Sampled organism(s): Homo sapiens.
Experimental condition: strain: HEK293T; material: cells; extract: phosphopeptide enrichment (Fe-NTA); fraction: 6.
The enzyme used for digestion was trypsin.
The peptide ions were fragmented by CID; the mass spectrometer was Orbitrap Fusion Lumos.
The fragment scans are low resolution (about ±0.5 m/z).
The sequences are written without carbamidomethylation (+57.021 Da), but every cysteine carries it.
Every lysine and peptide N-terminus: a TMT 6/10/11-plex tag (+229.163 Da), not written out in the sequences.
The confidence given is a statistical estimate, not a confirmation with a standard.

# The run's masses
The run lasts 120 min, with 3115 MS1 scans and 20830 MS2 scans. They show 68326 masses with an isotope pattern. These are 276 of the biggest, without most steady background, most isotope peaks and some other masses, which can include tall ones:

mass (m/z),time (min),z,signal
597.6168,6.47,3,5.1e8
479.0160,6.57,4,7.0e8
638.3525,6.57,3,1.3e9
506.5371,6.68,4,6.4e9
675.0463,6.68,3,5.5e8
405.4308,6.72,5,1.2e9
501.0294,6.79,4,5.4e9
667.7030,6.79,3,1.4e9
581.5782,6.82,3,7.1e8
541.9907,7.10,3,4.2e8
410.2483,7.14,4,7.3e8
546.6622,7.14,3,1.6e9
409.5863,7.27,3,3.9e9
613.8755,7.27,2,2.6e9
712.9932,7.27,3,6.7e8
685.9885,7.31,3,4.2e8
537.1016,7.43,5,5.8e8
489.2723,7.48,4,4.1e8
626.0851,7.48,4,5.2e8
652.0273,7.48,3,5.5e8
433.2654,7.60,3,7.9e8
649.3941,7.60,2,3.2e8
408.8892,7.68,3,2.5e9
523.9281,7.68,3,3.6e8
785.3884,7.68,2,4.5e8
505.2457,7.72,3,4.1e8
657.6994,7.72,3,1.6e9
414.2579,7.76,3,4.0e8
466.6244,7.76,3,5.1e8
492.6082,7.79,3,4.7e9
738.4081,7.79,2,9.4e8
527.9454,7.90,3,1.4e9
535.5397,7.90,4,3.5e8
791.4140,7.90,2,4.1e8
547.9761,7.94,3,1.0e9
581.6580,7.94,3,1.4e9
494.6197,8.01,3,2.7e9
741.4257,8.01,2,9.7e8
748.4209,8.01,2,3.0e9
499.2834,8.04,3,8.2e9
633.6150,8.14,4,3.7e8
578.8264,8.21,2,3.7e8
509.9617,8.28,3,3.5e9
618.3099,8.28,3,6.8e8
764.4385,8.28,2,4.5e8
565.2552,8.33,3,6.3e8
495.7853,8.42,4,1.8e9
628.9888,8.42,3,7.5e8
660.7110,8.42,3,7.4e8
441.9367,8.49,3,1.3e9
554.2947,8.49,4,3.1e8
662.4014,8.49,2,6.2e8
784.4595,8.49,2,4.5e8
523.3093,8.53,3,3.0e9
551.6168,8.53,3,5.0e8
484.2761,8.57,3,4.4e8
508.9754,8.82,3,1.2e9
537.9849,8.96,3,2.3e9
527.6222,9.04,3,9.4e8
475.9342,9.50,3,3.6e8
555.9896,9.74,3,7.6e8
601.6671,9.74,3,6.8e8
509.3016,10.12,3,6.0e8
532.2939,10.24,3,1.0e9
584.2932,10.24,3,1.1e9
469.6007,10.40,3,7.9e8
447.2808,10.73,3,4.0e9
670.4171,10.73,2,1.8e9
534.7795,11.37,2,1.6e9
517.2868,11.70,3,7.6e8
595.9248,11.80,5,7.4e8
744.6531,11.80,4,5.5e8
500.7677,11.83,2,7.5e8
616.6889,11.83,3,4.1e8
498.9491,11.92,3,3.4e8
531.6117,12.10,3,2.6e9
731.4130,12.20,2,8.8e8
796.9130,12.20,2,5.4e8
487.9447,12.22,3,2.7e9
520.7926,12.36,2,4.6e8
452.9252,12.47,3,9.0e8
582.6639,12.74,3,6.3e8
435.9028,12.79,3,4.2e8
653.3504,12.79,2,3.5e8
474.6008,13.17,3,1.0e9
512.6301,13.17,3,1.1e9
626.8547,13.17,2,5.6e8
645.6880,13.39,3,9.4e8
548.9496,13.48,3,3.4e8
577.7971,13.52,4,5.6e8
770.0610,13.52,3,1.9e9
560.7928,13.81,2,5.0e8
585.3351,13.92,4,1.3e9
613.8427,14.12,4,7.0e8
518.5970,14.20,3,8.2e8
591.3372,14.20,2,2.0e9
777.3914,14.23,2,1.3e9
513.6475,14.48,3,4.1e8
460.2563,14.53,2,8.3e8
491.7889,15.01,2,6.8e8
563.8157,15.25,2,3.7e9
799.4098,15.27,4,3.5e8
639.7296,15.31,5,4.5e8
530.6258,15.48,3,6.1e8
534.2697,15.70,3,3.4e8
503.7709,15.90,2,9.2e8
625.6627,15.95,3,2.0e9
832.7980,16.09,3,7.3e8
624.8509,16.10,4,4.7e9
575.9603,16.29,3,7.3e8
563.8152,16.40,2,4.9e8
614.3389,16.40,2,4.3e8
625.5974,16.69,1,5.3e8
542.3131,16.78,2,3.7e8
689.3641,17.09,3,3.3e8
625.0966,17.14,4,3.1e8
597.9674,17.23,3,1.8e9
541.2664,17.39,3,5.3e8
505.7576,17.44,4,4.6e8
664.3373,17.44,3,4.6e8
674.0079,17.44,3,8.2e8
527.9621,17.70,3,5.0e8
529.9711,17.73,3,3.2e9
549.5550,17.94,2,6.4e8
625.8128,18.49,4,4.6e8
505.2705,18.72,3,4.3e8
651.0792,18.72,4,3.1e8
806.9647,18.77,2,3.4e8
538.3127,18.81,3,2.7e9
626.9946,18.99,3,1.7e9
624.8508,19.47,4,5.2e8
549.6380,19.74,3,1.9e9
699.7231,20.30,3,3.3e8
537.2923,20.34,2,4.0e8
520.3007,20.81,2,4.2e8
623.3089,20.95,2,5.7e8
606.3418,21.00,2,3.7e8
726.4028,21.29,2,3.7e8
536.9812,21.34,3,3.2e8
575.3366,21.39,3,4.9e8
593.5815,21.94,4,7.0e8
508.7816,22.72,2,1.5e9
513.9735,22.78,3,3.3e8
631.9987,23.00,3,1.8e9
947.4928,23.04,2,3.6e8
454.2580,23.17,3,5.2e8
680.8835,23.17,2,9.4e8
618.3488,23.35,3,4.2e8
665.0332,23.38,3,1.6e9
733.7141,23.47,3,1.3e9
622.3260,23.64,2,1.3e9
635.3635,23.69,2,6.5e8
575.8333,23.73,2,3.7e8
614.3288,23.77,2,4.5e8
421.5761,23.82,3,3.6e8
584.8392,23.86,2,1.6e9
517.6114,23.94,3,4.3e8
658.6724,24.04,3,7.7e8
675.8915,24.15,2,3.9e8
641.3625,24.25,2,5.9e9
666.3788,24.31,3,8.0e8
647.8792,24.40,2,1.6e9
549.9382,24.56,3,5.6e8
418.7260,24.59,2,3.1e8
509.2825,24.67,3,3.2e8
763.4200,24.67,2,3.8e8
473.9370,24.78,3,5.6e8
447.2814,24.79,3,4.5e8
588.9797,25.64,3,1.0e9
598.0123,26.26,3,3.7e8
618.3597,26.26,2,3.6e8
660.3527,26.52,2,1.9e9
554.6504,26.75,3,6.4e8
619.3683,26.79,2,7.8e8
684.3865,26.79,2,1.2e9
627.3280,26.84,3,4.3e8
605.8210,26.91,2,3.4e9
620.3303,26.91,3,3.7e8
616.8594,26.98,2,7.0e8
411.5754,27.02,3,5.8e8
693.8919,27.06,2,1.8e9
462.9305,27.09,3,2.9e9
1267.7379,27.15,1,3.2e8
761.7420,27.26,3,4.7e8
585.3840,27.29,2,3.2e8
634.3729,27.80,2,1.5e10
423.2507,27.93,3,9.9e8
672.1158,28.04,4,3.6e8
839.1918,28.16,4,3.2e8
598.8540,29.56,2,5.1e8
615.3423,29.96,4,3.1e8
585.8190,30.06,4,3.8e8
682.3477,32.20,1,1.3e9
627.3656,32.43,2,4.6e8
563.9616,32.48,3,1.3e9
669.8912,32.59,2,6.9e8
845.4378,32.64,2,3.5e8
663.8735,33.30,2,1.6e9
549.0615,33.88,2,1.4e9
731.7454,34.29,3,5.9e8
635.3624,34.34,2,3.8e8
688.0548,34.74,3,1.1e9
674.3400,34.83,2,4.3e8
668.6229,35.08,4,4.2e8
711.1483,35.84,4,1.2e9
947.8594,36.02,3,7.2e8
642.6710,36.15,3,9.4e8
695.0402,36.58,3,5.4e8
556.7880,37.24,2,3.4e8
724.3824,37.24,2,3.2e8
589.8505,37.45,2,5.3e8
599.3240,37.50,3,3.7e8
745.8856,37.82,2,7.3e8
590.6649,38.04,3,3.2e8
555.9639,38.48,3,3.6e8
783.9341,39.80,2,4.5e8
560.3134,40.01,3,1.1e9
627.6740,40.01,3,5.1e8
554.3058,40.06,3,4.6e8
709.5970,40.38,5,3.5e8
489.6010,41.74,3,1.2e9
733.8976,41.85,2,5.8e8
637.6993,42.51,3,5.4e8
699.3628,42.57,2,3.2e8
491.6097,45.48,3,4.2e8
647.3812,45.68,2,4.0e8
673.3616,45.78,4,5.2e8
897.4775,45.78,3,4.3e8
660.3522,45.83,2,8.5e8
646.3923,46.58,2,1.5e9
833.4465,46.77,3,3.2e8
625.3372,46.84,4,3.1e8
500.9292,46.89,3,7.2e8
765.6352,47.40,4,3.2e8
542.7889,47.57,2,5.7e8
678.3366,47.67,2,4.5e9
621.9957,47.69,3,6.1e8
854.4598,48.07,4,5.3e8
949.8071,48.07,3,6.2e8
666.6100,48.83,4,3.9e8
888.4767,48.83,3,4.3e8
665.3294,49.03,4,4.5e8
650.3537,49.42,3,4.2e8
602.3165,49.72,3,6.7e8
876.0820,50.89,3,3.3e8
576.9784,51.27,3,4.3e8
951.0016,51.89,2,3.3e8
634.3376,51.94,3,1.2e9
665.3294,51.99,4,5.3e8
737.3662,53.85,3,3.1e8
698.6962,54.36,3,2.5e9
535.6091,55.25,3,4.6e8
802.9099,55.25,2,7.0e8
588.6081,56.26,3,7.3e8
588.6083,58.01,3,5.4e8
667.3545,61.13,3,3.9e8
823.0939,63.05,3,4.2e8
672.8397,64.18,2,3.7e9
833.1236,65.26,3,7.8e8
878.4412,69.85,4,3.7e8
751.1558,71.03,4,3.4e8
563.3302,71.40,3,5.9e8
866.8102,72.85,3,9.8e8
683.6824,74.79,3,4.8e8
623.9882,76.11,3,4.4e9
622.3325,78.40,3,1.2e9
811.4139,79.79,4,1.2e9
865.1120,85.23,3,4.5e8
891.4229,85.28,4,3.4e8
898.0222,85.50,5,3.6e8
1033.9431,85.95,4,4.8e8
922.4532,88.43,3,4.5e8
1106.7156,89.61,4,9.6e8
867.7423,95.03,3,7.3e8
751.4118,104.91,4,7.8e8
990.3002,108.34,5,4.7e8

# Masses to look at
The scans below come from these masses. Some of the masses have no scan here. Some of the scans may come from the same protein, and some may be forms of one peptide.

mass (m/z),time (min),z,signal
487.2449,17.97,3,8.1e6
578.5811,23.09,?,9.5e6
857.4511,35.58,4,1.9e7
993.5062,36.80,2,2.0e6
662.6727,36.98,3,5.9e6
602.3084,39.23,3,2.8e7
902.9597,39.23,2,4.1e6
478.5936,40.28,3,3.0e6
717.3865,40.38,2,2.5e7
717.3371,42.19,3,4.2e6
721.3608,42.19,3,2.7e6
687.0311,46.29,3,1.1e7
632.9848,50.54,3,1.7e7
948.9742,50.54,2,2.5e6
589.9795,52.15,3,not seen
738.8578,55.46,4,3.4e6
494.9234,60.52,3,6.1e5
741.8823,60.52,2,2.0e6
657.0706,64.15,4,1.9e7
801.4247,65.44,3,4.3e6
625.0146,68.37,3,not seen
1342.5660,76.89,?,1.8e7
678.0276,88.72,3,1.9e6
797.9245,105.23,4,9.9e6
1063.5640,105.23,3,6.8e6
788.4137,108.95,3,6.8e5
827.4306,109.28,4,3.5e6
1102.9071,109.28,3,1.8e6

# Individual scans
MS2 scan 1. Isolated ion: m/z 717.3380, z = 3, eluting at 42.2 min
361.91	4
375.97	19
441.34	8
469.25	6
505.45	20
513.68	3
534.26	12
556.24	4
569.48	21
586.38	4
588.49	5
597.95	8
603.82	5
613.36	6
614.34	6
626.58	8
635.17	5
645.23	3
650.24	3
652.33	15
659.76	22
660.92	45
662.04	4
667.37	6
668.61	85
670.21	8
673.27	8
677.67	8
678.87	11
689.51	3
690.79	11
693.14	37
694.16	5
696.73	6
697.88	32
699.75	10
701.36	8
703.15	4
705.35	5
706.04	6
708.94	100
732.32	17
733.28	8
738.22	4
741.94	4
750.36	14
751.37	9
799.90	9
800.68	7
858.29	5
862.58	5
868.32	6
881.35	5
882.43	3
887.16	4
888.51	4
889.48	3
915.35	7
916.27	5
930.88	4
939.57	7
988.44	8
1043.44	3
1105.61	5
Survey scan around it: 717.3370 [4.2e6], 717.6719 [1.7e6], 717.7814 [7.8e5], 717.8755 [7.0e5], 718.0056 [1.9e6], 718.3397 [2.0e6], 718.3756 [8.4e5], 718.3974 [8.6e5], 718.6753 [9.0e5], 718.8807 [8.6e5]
Proposed sequence: NVLGHMQQGGS[+79.9663]PTPFDR
Confidence in the match: confident, 98%
Other candidates: none close
Interpreted peaks: 375.97 [b5++], 505.45 [b7++], 534.26 [y4], 556.24 [b3], 569.48 [b8++], 586.38 [y11-H3PO4++], 597.95 [b9++], 613.36 [b4], 660.92 [b11-H3PO4++], 732.32 [y6], 750.36 [b5], 799.90 [b13-H2O++], 858.29 [y8-H3PO4], 915.35 [y9-H3PO4], 916.27 [y9-H3PO4 M+1], 930.88 [b15++], 939.57 [b16-H3PO4++], 988.44 [b16++], 1043.44 [y10-H3PO4]

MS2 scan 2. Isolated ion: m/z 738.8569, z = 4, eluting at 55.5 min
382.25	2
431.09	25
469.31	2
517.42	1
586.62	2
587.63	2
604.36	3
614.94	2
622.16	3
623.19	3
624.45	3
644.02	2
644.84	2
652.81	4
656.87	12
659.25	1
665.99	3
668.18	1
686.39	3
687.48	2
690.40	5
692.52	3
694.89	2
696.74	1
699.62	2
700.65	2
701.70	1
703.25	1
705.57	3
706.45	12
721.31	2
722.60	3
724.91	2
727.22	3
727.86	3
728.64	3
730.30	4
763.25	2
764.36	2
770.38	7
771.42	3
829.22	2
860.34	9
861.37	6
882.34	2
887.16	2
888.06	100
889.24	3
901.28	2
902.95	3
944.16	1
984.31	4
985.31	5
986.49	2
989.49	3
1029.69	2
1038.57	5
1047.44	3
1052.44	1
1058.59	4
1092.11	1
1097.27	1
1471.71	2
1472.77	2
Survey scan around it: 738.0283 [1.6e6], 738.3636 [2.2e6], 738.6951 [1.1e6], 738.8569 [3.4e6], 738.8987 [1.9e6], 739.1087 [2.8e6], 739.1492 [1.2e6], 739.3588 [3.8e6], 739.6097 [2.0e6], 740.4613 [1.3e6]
Proposed sequence: ATLGPTPTT[+79.9663]PPQPPDPSQPPPGPMQH
Confidence in the match: likely, 75%
Other candidates: ATLGPTPT[+79.9663]TPPQPPDPSQPPPGPMQH (unlikely, 10%)
Interpreted peaks, assuming the first: 382.25 [y7++], 431.09 [y8++], 763.25 [y7], 770.38 [b6], 771.42 [b6 M+1], 860.34 [y8], 861.37 [y8 M+1]

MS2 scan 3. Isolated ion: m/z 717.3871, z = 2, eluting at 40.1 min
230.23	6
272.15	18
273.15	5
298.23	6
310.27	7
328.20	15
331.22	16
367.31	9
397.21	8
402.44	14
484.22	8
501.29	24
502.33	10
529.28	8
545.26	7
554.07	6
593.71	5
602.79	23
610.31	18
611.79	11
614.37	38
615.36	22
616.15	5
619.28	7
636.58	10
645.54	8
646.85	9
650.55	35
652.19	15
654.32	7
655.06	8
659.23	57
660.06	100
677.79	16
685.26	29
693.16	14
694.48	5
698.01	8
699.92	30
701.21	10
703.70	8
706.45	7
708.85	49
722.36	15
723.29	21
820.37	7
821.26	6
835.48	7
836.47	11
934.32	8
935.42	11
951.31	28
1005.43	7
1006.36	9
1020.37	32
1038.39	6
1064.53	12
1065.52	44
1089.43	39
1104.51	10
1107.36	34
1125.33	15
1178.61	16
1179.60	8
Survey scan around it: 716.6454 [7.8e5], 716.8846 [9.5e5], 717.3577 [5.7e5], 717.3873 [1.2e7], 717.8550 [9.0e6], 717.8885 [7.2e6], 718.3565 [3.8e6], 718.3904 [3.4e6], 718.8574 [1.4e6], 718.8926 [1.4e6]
Proposed sequence: TAVIPINGS[+79.9663]PR
Confidence in the match: confident, 99%
Other candidates: none close
Interpreted peaks: 272.15 [y2], 331.22 [b1], 501.29 [b3], 502.33 [b3 M+1], 610.31 [y5], 614.37 [b4], 708.85 [precursor-H2O++], 722.36 [y7-H3PO4], 723.29 [y6], 820.37 [y7], 835.48 [y8-H3PO4], 1005.43 [y10-H3PO4], 1064.53 [b9-H3PO4]

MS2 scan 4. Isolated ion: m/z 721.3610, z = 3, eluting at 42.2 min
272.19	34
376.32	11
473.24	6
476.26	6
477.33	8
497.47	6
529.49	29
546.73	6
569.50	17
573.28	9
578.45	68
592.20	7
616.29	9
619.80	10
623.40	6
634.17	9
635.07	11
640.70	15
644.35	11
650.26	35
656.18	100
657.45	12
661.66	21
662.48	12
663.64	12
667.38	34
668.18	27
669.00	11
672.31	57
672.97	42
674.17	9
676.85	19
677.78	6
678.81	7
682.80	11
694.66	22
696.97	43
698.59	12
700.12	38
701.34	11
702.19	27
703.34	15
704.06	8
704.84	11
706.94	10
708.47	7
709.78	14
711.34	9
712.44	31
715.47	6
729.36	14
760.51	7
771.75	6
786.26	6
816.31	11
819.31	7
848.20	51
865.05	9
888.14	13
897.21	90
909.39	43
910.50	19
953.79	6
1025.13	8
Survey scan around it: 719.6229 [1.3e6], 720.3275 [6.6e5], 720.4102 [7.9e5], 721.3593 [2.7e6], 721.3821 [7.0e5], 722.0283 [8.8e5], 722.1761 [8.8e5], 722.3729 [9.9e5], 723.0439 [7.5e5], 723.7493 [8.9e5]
Proposed sequence: ISEGLPT[+79.9663]PTKM[+15.9949]T[+79.9663]PR
Confidence in the match: probable, 90%
Other candidates: ISEGLPT[+79.9663]PT[+79.9663]KM[+15.9949]TPR (unlikely, 5%)
Interpreted peaks, assuming the first: 272.19 [y2], 578.45 [y7++], 616.29 [b4], 619.80 [y8-H3PO4++], 708.47 [y9-H2O++], 711.34 [b5-H2O], 715.47 [precursor-H2O+++], 729.36 [b5], 897.21 [b12-H3PO4++]

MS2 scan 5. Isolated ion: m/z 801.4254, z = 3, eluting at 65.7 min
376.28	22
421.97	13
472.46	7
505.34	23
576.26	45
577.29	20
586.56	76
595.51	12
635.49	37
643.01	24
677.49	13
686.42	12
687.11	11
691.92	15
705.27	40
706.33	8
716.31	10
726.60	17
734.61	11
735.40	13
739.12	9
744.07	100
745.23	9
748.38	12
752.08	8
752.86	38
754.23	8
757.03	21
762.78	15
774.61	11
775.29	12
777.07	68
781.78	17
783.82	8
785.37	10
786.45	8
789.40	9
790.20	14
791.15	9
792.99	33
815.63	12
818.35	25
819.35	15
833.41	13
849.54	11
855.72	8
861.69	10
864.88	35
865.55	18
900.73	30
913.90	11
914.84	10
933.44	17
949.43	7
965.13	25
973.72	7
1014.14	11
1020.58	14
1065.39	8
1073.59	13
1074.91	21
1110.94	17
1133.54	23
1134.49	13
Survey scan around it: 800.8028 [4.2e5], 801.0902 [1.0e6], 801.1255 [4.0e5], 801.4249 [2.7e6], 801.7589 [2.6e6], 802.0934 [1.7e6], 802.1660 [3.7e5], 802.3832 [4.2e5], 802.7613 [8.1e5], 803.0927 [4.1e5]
Proposed sequence: EKGS[+79.9663]TLDLSDLEAEK
Confidence in the match: likely, 75%
Other candidates: EKGST[+79.9663]LDLSDLEAEK (unlikely, 25%)
Interpreted peaks, assuming the first: 376.28 [y1], 421.97 [b4-H3PO4++], 472.46 [b5-H3PO4++], 505.34 [y2], 576.26 [y3], 577.29 [y3 M+1], 586.56 [b7-H3PO4++], 635.49 [b7++], 643.01 [b8-H3PO4++], 686.42 [b9-H3PO4++], 691.92 [b8++], 705.27 [y4], 706.33 [y4 M+1], 716.31 [b2], 735.40 [b9++], 744.07 [b10-H3PO4++], 792.99 [b10++], 815.63 [y12++], 818.35 [y5], 819.35 [y5 M+1], 849.54 [b11++], 864.88 [b12-H3PO4++], 900.73 [b13-H3PO4++], 913.90 [b12++], 933.44 [y6], 949.43 [b13++], 965.13 [b14-H3PO4++], 973.72 [y14-H3PO4++], 1020.58 [y7], 1133.54 [y8], 1134.49 [y8 M+1]

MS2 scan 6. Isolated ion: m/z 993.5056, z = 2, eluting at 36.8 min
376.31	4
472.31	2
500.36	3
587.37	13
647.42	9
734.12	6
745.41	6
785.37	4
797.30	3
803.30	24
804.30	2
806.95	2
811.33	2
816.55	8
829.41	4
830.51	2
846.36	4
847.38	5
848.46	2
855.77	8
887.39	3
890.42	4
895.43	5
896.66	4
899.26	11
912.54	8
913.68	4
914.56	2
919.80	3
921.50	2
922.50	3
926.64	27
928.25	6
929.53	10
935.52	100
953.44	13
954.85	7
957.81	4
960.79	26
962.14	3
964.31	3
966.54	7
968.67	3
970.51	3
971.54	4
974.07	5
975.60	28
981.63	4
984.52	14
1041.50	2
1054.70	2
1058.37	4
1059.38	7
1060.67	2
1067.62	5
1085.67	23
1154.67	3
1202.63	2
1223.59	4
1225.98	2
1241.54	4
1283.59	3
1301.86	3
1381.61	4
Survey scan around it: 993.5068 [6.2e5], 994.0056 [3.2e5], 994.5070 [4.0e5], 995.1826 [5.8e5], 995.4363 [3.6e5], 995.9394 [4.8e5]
Proposed sequence: GNVFSS[+79.9663]PTAAGTPNK
Confidence in the match: probable, 90%
Other candidates: GNVFSSPT[+79.9663]AAGTPNK (unlikely, 5%)
Interpreted peaks, assuming the first: 376.31 [y1], 500.36 [b3], 587.37 [y3], 647.42 [b4], 745.41 [y5], 803.30 [b6-H3PO4], 804.30 [b6-H3PO4 M+1], 816.55 [y6], 971.54 [y8-NH3], 984.52 [precursor-H2O++], 1067.62 [y9-H2O], 1085.67 [y9], 1154.67 [y10-H3PO4], 1223.59 [b10-H2O], 1241.54 [b10], 1381.61 [b12-H2O]

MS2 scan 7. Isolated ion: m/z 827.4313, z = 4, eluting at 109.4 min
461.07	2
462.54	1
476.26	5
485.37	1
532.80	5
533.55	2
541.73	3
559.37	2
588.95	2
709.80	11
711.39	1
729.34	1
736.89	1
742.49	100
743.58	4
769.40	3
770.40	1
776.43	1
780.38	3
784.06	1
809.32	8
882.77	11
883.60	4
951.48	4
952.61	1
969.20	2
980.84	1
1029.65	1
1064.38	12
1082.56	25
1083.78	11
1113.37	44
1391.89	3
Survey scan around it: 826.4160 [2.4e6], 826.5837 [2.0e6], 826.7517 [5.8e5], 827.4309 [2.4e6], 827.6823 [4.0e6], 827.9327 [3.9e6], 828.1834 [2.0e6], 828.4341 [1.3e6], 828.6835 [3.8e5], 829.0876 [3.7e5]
Proposed sequence: ELSPLISLPS[+79.9663]PVPPLS[+79.9663]PIHSNQQTLPR
Confidence in the match: possible, 50%
Other candidates: ELSPLISLPS[+79.9663]PVPPLSPIHSNQQT[+79.9663]LPR (unlikely, 15%); ELSPLISLPS[+79.9663]PVPPLSPIHS[+79.9663]NQQTLPR (unlikely, 15%)
Interpreted peaks, assuming the first: 742.49 [y6], 743.58 [y6 M+1], 769.40 [b5], 770.40 [b5 M+1], 780.38 [y20+++], 809.32 [y21+++], 882.77 [y15++ or b6], 951.48 [b7-H2O], 952.61 [b7-H2O M+1], 1064.38 [y18++ or y19-H3PO4++], 1082.56 [b8], 1113.37 [y19++]

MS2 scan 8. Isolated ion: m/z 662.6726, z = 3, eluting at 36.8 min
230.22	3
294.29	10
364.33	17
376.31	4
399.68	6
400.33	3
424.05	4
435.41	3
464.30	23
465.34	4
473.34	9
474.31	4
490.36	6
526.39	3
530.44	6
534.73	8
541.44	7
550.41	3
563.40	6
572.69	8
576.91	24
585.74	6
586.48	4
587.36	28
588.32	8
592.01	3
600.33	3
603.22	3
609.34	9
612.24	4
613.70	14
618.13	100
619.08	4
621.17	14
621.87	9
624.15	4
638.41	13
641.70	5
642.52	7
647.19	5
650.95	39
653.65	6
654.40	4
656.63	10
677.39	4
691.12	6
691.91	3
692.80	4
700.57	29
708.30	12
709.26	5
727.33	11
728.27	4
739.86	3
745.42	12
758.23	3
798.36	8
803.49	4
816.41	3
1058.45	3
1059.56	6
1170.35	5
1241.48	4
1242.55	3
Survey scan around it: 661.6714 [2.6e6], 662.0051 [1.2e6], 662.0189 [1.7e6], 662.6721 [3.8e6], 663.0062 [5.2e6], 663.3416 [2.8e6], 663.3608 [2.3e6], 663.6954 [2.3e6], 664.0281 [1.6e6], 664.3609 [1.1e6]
Same neutral mass as scan 6, at another charge and at about the same time. Shared peaks include that scan's b10, y1, y3, y5 and y6.
Proposed sequence: GNVFSS[+79.9663]PTAAGTPNK
Confidence in the match: possible, 60%
Other candidates: GNVFS[+79.9663]SPTAAGTPNK (unlikely, 35%); GNVFSSPT[+79.9663]AAGTPNK (unlikely, 5%)
Interpreted peaks, assuming the first: 294.29 [y3++], 376.31 [y1], 473.34 [y2-NH3], 490.36 [y2], 534.73 [y9-H2O++ or y9-NH3++], 550.41 [b8++], 576.91 [b9-H2O++], 585.74 [b9++], 587.36 [y3], 588.32 [y3 M+1], 618.13 [y10-H2O++], 621.17 [b10++ or y11-H3PO4++], 650.95 [b12-H3PO4++], 656.63 [precursor-H2O+++], 700.57 [b12++], 727.33 [y5-H2O], 728.27 [y5-H2O M+1], 745.42 [y5], 803.49 [b6-H3PO4], 816.41 [y6], 1241.48 [b10], 1242.55 [b10 M+1]

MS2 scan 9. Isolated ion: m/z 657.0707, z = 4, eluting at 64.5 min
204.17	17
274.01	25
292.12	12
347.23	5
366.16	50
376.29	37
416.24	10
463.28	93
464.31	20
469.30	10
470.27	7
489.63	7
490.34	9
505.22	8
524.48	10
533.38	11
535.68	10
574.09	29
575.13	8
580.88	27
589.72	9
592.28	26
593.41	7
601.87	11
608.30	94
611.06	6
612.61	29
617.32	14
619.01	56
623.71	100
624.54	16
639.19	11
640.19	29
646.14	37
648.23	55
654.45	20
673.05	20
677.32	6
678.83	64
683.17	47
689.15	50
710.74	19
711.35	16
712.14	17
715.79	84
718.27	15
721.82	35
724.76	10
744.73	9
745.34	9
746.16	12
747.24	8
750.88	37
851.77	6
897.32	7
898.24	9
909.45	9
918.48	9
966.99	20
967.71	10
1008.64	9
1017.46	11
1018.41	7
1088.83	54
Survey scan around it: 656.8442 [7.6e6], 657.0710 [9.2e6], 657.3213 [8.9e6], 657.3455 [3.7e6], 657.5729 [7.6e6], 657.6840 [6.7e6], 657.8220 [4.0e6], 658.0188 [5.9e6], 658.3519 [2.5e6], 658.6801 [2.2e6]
Proposed sequence: QLHLEGASLELS[+79.9663]DDDTESK
Confidence in the match: likely, 65%
Other candidates: QLHLEGAS[+79.9663]LELSDDDTESK (unlikely, 20%); QLHLEGASLELSDDDT[+79.9663]ESK (unlikely, 10%)
Interpreted peaks, assuming the first: 347.23 [y4++], 376.29 [y1], 463.28 [y2], 464.31 [y2 M+1], 489.63 [b7++], 533.38 [b8++], 580.88 [b9-H2O++], 589.72 [b9++], 592.28 [y3], 593.41 [y3 M+1], 608.30 [b3], 611.06 [y9-H3PO4++], 654.45 [b10++], 710.74 [b11++], 724.76 [y10++], 745.34 [b12-H3PO4++], 909.45 [b14++], 966.99 [b15++], 1017.46 [b16++]

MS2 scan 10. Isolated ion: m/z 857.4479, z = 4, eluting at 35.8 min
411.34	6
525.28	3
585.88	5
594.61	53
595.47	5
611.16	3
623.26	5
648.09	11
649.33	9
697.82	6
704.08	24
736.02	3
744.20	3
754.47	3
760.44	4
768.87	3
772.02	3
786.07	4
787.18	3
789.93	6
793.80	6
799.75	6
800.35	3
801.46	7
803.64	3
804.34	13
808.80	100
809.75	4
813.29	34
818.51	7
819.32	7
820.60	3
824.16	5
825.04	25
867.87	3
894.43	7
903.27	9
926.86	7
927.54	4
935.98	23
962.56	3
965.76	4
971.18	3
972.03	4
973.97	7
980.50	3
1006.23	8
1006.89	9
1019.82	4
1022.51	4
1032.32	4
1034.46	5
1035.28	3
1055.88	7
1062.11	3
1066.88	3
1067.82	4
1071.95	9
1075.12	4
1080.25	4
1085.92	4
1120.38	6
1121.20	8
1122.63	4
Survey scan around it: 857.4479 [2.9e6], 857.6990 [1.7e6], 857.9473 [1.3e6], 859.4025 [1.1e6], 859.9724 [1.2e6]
Proposed sequence: T[+79.9663]PDGNKS[+79.9663]PAPKPSDLRPGDVSSK
Confidence in the match: unlikely, 30%
Other candidates: none close
Interpreted peaks: 525.28 [b3-H3PO4], 594.61 [y9++], 623.26 [b3], 648.09 [y14+++ or b11+++], 704.08 [y16+++], 804.34 [y6-NH3], 935.98 [y20+++], 1006.89 [y15++], 1071.95 [b14-H3PO4++]

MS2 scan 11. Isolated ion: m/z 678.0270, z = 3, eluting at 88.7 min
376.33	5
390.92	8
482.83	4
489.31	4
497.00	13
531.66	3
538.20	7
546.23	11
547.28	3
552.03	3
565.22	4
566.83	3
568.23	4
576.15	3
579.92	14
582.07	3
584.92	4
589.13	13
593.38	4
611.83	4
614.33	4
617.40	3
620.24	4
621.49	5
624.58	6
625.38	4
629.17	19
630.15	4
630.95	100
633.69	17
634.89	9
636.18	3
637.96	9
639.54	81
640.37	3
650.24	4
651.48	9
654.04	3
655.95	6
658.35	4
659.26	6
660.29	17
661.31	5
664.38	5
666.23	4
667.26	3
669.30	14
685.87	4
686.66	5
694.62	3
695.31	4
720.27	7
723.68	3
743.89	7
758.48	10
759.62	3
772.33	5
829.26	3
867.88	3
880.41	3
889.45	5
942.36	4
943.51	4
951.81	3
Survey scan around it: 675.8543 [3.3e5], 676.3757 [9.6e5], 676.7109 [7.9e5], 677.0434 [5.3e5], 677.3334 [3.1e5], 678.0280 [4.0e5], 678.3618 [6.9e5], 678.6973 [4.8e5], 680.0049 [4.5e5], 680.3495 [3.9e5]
Proposed sequence: no confident match

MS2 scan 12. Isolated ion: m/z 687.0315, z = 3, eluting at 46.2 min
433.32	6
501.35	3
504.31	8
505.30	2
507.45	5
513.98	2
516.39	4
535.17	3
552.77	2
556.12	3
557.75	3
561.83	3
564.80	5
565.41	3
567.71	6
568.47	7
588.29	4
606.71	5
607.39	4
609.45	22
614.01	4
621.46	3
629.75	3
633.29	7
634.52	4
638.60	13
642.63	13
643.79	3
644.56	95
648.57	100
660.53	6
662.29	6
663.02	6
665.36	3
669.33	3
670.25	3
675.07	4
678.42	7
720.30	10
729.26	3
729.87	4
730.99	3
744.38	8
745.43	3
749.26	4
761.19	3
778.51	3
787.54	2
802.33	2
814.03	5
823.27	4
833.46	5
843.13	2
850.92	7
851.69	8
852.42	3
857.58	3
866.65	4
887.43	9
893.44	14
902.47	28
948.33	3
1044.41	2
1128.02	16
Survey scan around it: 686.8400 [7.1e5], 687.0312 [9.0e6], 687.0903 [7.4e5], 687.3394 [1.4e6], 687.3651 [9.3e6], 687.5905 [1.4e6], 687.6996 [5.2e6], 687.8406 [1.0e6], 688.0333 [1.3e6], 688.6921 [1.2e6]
Proposed sequence: SALSSS[+79.9663]LRDLSEAGK
Confidence in the match: probable, 90%
Other candidates: SALSS[+79.9663]SLRDLSEAGK (unlikely, 10%)
Interpreted peaks, assuming the first: 433.32 [y2], 501.35 [b3], 504.31 [y3], 505.30 [y3 M+1], 507.45 [b8-H3PO4++], 564.80 [b9-H3PO4++], 588.29 [b4], 609.45 [y9++], 621.46 [b10-H3PO4++], 633.29 [y4], 720.30 [y5], 744.38 [b6-H3PO4], 745.43 [b6-H3PO4 M+1], 833.46 [y6], 948.33 [y7]

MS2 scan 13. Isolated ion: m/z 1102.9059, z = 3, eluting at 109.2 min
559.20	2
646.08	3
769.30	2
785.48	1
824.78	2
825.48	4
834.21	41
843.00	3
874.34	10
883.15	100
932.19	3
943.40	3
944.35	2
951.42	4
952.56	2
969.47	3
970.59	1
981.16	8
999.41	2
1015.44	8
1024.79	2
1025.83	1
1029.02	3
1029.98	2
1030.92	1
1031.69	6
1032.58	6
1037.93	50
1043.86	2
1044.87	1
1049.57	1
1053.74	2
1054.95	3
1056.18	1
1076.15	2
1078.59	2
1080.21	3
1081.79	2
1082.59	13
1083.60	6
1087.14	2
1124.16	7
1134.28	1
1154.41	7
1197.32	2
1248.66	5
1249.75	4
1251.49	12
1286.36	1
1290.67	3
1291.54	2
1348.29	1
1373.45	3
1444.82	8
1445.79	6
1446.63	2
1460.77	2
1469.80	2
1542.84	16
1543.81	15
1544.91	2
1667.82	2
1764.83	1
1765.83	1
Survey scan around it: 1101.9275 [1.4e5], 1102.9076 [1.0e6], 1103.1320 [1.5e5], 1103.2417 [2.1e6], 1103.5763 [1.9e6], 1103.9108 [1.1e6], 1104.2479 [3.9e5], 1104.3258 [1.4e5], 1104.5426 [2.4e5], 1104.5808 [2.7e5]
Proposed sequence: ELSPLISLPS[+79.9663]PVPPLS[+79.9663]PIHSNQQTLPR
Confidence in the match: probable, 95%
Other candidates: none close
Interpreted peaks: 559.20 [b3], 646.08 [y11++], 825.48 [y14-H2O++], 834.21 [y14++], 874.34 [y15-NH3++ or y15-H2O++], 883.15 [y15++], 943.40 [y8], 944.35 [y8 M+1], 951.42 [b7-H2O], 952.56 [b7-H2O M+1], 969.47 [b7], 970.59 [b7 M+1], 981.16 [y17++], 1015.44 [y18-H3PO4++], 1082.59 [b8], 1083.60 [b8 M+1], 1248.66 [b10-H3PO4], 1249.75 [b10-H3PO4 M+1], 1290.67 [y11], 1291.54 [y11 M+1], 1444.82 [b12-H3PO4], 1445.79 [b12-H3PO4 M+1], 1542.84 [b12], 1543.81 [b12 M+1], 1667.82 [y14], 1764.83 [y15]

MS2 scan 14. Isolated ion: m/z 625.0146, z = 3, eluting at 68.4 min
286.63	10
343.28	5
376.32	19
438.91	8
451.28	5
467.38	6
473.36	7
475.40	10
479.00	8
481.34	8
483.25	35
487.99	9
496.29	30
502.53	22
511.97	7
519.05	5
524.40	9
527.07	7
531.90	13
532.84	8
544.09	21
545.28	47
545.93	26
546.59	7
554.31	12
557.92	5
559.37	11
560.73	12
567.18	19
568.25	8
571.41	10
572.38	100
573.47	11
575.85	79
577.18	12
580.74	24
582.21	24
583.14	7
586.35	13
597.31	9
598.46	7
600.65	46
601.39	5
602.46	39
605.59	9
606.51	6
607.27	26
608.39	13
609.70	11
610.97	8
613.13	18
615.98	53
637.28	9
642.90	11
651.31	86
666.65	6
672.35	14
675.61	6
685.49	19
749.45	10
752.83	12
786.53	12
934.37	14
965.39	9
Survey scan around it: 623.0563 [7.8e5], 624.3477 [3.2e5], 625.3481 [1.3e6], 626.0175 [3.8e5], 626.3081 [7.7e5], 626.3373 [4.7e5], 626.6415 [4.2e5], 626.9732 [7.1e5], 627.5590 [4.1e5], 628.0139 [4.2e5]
Proposed sequence: HGGNVS[+79.9663]LDVLPVK
Confidence in the match: probable, 95%
Other candidates: none close
Interpreted peaks: 343.28 [y4++], 376.32 [y1], 438.91 [b7-H3PO4++], 475.40 [y2], 481.34 [b3], 487.99 [b7++], 496.29 [b8-H3PO4++], 545.28 [b8++], 554.31 [y3-H2O], 572.38 [y3], 573.47 [y3 M+1], 602.46 [b10-H3PO4++], 651.31 [b10++], 685.49 [y4], 749.45 [b12++]

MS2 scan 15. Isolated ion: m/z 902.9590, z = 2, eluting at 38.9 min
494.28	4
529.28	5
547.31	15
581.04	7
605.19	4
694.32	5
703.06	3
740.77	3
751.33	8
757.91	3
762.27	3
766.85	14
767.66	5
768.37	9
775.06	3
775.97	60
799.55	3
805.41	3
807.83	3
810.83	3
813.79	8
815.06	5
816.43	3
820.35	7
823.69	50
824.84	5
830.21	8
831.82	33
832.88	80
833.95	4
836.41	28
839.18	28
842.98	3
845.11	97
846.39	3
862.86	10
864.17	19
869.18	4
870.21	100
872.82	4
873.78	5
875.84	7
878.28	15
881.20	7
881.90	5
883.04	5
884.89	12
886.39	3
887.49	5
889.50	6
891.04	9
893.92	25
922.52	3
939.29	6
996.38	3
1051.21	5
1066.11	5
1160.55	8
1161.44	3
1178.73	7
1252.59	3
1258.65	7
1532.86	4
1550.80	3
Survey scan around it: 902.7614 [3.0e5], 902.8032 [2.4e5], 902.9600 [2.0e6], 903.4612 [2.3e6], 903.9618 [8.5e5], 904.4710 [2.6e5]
Proposed sequence: TYSLGS[+79.9663]ALRPSTSR
Confidence in the match: probable, 95%
Other candidates: none close
Interpreted peaks: 494.28 [b2], 529.28 [y5-H2O], 547.31 [y5], 694.32 [b4], 751.33 [b5], 766.85 [b13-H3PO4++], 816.43 [y7], 820.35 [b6-H3PO4], 887.49 [y8], 893.92 [precursor-H2O++], 1160.55 [b9-H3PO4], 1161.44 [b9-H3PO4 M+1], 1258.65 [b9], 1532.86 [b13-H3PO4]

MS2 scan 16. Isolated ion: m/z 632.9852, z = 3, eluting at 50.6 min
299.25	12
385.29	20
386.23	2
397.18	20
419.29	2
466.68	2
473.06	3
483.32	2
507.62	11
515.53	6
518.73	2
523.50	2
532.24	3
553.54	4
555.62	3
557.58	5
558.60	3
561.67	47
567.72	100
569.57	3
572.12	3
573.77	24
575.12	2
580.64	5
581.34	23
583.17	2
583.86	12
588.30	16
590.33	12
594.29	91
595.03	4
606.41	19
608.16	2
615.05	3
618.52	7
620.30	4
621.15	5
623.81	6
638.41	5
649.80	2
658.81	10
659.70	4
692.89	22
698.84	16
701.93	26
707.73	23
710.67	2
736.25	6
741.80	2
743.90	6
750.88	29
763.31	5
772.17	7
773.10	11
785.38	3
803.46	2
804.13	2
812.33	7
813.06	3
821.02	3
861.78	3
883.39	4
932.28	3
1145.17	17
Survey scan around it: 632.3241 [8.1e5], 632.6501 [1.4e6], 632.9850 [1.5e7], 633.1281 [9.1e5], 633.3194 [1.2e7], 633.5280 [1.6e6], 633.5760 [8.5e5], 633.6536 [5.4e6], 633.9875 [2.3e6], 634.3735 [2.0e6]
Proposed sequence: S[+79.9663]PYKFPSS[+79.9663]PLR
Confidence in the match: probable, 90%
Other candidates: S[+79.9663]PYKFPS[+79.9663]SPLR (unlikely, 5%)
Interpreted peaks, assuming the first: 385.29 [y3], 386.23 [y3 M+1], 397.18 [b1], 507.62 [b4++], 532.24 [b5-H3PO4++], 581.34 [b5++ or b6-H3PO4++], 638.41 [y6-H3PO4], 701.93 [y10-H3PO4++], 707.73 [b8-H3PO4++], 736.25 [y6], 750.88 [y10++], 785.38 [y7-H3PO4], 813.06 [b10-H3PO4++], 883.39 [y7]

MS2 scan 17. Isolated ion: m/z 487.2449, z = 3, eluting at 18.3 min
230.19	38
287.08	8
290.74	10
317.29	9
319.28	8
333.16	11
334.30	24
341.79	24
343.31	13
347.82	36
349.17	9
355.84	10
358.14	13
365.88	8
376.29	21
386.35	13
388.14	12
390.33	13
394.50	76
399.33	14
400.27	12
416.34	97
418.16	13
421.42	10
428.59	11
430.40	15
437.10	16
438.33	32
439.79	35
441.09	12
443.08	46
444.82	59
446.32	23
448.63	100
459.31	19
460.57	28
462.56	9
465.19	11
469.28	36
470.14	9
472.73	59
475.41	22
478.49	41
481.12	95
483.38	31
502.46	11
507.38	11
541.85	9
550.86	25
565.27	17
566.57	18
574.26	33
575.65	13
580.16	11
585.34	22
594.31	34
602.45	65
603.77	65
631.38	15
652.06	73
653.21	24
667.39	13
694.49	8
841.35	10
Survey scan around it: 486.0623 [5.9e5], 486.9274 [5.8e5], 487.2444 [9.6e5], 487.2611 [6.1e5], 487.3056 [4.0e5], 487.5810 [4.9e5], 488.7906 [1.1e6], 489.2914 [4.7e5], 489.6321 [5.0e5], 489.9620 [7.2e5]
Proposed sequence: RGGPISFS[+79.9663]SSR
Confidence in the match: likely, 65%
Other candidates: RGGPISFSS[+79.9663]SR (unlikely, 15%); RGGPISFSSS[+79.9663]R (unlikely, 10%)
Interpreted peaks, assuming the first: 349.17 [y3], 355.84 [b5++], 386.35 [b1], 399.33 [b6++], 418.16 [y4-H3PO4], 472.73 [b7++], 507.38 [b8-H3PO4++], 550.86 [b9-H3PO4++], 565.27 [y5-H3PO4], 594.31 [b10-H3PO4++]

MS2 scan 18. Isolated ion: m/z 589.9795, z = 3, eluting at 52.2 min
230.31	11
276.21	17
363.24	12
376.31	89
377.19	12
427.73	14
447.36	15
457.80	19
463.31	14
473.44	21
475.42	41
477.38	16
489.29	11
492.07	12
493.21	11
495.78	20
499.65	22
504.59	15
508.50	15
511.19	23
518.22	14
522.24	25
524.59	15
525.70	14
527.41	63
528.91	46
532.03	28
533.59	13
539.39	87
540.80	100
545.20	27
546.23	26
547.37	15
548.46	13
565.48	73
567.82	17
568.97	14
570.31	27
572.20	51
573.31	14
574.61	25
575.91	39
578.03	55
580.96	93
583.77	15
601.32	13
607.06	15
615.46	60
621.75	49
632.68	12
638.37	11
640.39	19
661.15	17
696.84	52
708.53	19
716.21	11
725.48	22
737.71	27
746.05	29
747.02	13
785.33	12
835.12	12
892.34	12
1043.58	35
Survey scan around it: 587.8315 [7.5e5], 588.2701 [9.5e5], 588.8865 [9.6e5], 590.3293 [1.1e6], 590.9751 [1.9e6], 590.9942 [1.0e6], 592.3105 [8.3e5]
Proposed sequence: NLQEAEEWYK
Confidence in the match: confident, 98%
Other candidates: none close
Interpreted peaks: 376.31 [y1], 377.19 [y1 M+1], 457.80 [b6++], 522.24 [b7++ or y2-NH3], 539.39 [y2], 615.46 [b8++], 696.84 [b9++], 725.48 [y3], 785.33 [b5], 1043.58 [b7]

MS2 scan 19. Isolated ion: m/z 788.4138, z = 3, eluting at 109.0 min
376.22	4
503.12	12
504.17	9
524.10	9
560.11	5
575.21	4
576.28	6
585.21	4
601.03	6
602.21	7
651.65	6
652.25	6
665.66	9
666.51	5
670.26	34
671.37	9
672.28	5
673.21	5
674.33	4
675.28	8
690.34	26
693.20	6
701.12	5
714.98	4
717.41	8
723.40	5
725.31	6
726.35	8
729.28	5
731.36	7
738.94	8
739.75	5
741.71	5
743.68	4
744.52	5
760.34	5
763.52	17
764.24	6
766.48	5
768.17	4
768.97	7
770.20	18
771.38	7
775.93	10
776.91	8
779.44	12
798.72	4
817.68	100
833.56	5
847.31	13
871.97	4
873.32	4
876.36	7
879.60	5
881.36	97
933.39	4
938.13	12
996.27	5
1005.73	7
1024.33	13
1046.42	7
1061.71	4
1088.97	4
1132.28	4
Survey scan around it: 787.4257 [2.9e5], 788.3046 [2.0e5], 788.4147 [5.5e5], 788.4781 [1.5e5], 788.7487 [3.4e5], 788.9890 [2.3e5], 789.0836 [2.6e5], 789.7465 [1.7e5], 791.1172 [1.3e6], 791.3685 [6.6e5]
Proposed sequence: LT[+79.9663]PAAIGIANAT[+79.9663]PIPGDLLR
Confidence in the match: probable, 90%
Other candidates: none close
Interpreted peaks: 524.10 [b2], 670.26 [y6], 671.37 [y6 M+1], 744.52 [y14++], 763.52 [b5], 847.31 [b14++ or b15-H3PO4++], 876.36 [b6], 933.39 [b7], 1046.42 [b8]

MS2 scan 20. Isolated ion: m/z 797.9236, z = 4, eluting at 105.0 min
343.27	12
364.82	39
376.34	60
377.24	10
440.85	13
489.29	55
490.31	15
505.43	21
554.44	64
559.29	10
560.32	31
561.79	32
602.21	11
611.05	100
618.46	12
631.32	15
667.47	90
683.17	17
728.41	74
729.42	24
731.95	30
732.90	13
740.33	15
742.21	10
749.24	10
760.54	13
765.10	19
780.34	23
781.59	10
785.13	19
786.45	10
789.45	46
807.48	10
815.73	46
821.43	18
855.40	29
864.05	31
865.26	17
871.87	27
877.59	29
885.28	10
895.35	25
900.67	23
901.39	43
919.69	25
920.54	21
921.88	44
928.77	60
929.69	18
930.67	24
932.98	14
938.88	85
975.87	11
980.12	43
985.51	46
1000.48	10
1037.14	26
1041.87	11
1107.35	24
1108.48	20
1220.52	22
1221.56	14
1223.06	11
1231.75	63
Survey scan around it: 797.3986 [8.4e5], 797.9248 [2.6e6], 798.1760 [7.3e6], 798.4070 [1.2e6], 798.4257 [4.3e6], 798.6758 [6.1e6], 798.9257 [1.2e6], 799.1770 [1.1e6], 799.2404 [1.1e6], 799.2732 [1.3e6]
Proposed sequence: LPS[+79.9663]QENELLENPSVVLSTNSPAALK
Confidence in the match: confident, 99%
Other candidates: none close
Interpreted peaks: 343.27 [b1], 364.82 [y5++], 376.34 [y1], 377.24 [y1 M+1], 489.29 [y2], 490.31 [y2 M+1], 559.29 [y9++], 560.32 [y3], 631.32 [y4], 728.41 [y5], 729.42 [y5 M+1], 815.73 [y6], 864.05 [y15++], 871.87 [b13-H2O++], 928.77 [y16++], 930.67 [b14++], 980.12 [b15++], 985.51 [y17++], 1041.87 [y18++], 1107.35 [b7], 1108.48 [b7 M+1], 1220.52 [b8], 1221.56 [b8 M+1]

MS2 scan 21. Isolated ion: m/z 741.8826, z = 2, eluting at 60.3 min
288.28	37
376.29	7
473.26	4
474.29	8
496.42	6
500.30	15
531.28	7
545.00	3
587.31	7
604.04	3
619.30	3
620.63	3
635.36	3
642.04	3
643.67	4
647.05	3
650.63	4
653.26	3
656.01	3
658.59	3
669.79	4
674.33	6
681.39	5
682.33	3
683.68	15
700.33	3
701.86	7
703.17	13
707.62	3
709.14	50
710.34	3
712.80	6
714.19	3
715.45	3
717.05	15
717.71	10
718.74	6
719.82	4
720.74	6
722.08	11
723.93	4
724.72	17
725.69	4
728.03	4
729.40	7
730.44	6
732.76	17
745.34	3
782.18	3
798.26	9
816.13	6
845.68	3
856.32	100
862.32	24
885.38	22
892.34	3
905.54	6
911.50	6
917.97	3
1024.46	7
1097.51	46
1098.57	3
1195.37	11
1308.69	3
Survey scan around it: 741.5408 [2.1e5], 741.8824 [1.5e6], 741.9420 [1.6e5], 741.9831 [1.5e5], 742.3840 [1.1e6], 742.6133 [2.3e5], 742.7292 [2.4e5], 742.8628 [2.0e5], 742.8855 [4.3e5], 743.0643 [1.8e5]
Proposed sequence: MLISAAS[+79.9663]PDIR
Confidence in the match: confident, 98%
Other candidates: none close
Interpreted peaks: 288.28 [y2], 474.29 [b2], 500.30 [y4], 587.31 [b3], 674.33 [b4], 732.76 [precursor-H2O++], 745.34 [b5], 798.26 [y8-H3PO4], 885.38 [b7-H3PO4], 911.50 [y9-H3PO4], 1024.46 [y10-H3PO4], 1097.51 [b9-H3PO4], 1098.57 [b9-H3PO4 M+1], 1195.37 [b9], 1308.69 [b10]

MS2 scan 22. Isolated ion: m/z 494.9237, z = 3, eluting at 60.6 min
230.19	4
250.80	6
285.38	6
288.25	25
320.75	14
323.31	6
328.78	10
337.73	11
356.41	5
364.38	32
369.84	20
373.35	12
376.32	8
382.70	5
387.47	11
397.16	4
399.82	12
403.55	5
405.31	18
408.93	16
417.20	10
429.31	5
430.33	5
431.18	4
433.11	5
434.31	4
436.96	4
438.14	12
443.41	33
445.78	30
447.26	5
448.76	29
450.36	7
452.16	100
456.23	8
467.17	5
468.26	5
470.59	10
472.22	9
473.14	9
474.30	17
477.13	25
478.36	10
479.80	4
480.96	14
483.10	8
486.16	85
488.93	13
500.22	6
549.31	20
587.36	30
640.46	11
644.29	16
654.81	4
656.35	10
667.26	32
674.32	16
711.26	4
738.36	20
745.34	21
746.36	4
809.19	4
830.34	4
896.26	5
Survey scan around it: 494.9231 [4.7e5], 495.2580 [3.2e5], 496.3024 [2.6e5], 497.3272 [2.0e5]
The same neutral mass as scan 21, at another charge and at about the same time. The peaks in common include that scan's b2, b3, b4, b5, y2 and y4.
Proposed sequence: MLISAAS[+79.9663]PDIR
Confidence in the match: confident, 99%
Other candidates: none close
Interpreted peaks: 250.80 [y4++], 285.38 [y5-H3PO4++], 288.25 [y2], 320.75 [y6-H3PO4++], 356.41 [y7-H3PO4++], 364.38 [b5-H2O++], 369.84 [y6++], 373.35 [b5++], 399.82 [y8-H3PO4++ or b6-H2O++], 405.31 [y7++], 408.93 [b6++], 443.41 [b7-H3PO4++], 448.76 [y8++], 456.23 [b2-H2O or y9-H3PO4++], 474.30 [b2], 488.93 [precursor-H2O+++], 500.22 [y4], 549.31 [b9-H3PO4++], 587.36 [b3], 654.81 [b10++], 656.35 [b4-H2O], 667.26 [y5], 674.32 [b4], 738.36 [y6], 745.34 [b5], 746.36 [b5 M+1], 896.26 [y8]

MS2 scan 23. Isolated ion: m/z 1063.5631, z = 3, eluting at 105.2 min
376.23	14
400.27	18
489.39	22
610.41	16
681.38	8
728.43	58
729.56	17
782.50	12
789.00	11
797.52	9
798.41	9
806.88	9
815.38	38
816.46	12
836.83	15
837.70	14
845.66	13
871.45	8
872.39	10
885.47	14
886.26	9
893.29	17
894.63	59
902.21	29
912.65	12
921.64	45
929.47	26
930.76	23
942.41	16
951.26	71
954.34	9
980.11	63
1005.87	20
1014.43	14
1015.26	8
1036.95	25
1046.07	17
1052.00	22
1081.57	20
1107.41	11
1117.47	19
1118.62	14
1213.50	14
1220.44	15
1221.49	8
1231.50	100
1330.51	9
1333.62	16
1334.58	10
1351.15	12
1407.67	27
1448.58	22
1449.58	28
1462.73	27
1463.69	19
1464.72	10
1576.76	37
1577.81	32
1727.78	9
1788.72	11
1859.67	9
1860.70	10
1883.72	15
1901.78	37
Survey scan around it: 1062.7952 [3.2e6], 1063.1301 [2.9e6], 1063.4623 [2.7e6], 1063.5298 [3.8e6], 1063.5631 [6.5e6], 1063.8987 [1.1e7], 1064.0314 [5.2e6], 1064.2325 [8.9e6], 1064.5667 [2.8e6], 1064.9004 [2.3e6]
Same neutral mass as scan 20, at another charge and at about the same time. The peaks in common include that scan's b7, b8, b15++, y1, y2, y5 and y6.
Proposed sequence: LPS[+79.9663]QENELLENPSVVLSTNSPAALK
Confidence in the match: confident, 99%
Other candidates: none close
Interpreted peaks: 376.23 [y1], 489.39 [y2], 728.43 [y5], 729.56 [y5 M+1], 797.52 [y6-H2O], 806.88 [y14++], 815.38 [y6], 816.46 [y6 M+1], 921.64 [b14-H2O++], 929.47 [y7], 930.76 [b14++ or b15-H3PO4++], 980.11 [b15++], 1036.95 [b16++], 1081.57 [b18-H3PO4++], 1107.41 [b7], 1117.47 [y9], 1118.62 [y9 M+1], 1220.44 [b8], 1221.49 [b8 M+1], 1231.50 [b20++], 1333.62 [b9], 1334.58 [b9 M+1], 1351.15 [b23++], 1407.67 [b24++], 1462.73 [b10], 1463.69 [b10 M+1], 1576.76 [b11], 1577.81 [b11 M+1], 1859.67 [b14], 1860.70 [b14 M+1]

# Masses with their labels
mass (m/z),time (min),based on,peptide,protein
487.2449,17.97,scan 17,RGGPISFS[+79.9663]SSR (site uncertain),MYH10
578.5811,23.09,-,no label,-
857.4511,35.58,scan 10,T[+79.9663]PDGNKS[+79.9663]PAPKPSDLRPGDVSSK (only a guess),"CALD1, if the peptide is right"
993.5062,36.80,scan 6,GNVFSS[+79.9663]PTAAGTPNK (site uncertain),CALD1
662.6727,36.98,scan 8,GNVFSS[+79.9663]PTAAGTPNK (site uncertain),CALD1
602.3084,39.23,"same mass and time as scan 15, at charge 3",TYSLGS[+79.9663]ALRPSTSR,VIM
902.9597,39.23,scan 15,TYSLGS[+79.9663]ALRPSTSR,VIM
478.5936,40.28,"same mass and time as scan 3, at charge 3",TAVIPINGS[+79.9663]PR,RB1
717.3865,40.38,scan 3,TAVIPINGS[+79.9663]PR,RB1
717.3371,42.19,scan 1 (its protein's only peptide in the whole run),NVLGHMQQGGS[+79.9663]PTPFDR,PFKM (rests on one peptide)
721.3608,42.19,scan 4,ISEGLPT[+79.9663]PTKM[+15.9949]T[+79.9663]PR (site uncertain),RB1
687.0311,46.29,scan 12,SALSSS[+79.9663]LRDLSEAGK (site uncertain),IQSEC1
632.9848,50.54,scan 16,S[+79.9663]PYKFPSS[+79.9663]PLR (site uncertain),RB1
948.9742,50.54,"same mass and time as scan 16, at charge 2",S[+79.9663]PYKFPSS[+79.9663]PLR (site uncertain),RB1
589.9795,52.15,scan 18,NLQEAEEWYK,VIM (or a close relative)
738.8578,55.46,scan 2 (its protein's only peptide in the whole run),ATLGPTPTT[+79.9663]PPQPPDPSQPPPGPMQH (site uncertain),PPP1R11 (rests on one peptide)
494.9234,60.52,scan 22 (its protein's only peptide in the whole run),MLISAAS[+79.9663]PDIR,E2F7 (rests on one peptide)
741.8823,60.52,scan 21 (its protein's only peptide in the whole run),MLISAAS[+79.9663]PDIR,E2F7 (rests on one peptide)
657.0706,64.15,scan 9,QLHLEGASLELS[+79.9663]DDDTESK (site uncertain),MYH10
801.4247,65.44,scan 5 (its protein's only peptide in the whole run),EKGS[+79.9663]TLDLSDLEAEK (site uncertain),SCD (rests on one peptide)
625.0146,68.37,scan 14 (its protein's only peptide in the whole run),HGGNVS[+79.9663]LDVLPVK,CEP192 (rests on one peptide)
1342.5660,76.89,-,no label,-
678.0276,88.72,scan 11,no label,-
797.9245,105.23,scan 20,LPS[+79.9663]QENELLENPSVVLSTNSPAALK,ARHGEF26
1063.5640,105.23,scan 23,LPS[+79.9663]QENELLENPSVVLSTNSPAALK,ARHGEF26
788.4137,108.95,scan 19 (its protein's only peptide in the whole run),LT[+79.9663]PAAIGIANAT[+79.9663]PIPGDLLR,TTBK2 (rests on one peptide)
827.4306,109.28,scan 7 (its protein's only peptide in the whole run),ELSPLISLPS[+79.9663]PVPPLS[+79.9663]PIHSNQQTLPR (site uncertain),AFF1 (rests on one peptide)
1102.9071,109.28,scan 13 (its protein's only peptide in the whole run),ELSPLISLPS[+79.9663]PVPPLS[+79.9663]PIHSNQQTLPR,AFF1 (rests on one peptide)

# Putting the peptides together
- Scans 3, 4 and 16: 3 peptides of Retinoblastoma-associated protein (RB1, P06400). These scans cover residues 241-251, 788-798 and 815-828 of its 928 residues.
- Scans 9 and 17: 2 peptides of Myosin-10 (MYH10, P35580). These scans cover residues 1930-1940 and 1945-1963 of its 1976 residues.
- Scans 15 and 18: 2 peptides of Vimentin (VIM, P08670). These scans cover residues 37-50 and 283-292 of its 466 residues. 1 of the peptides could also come from a close relative.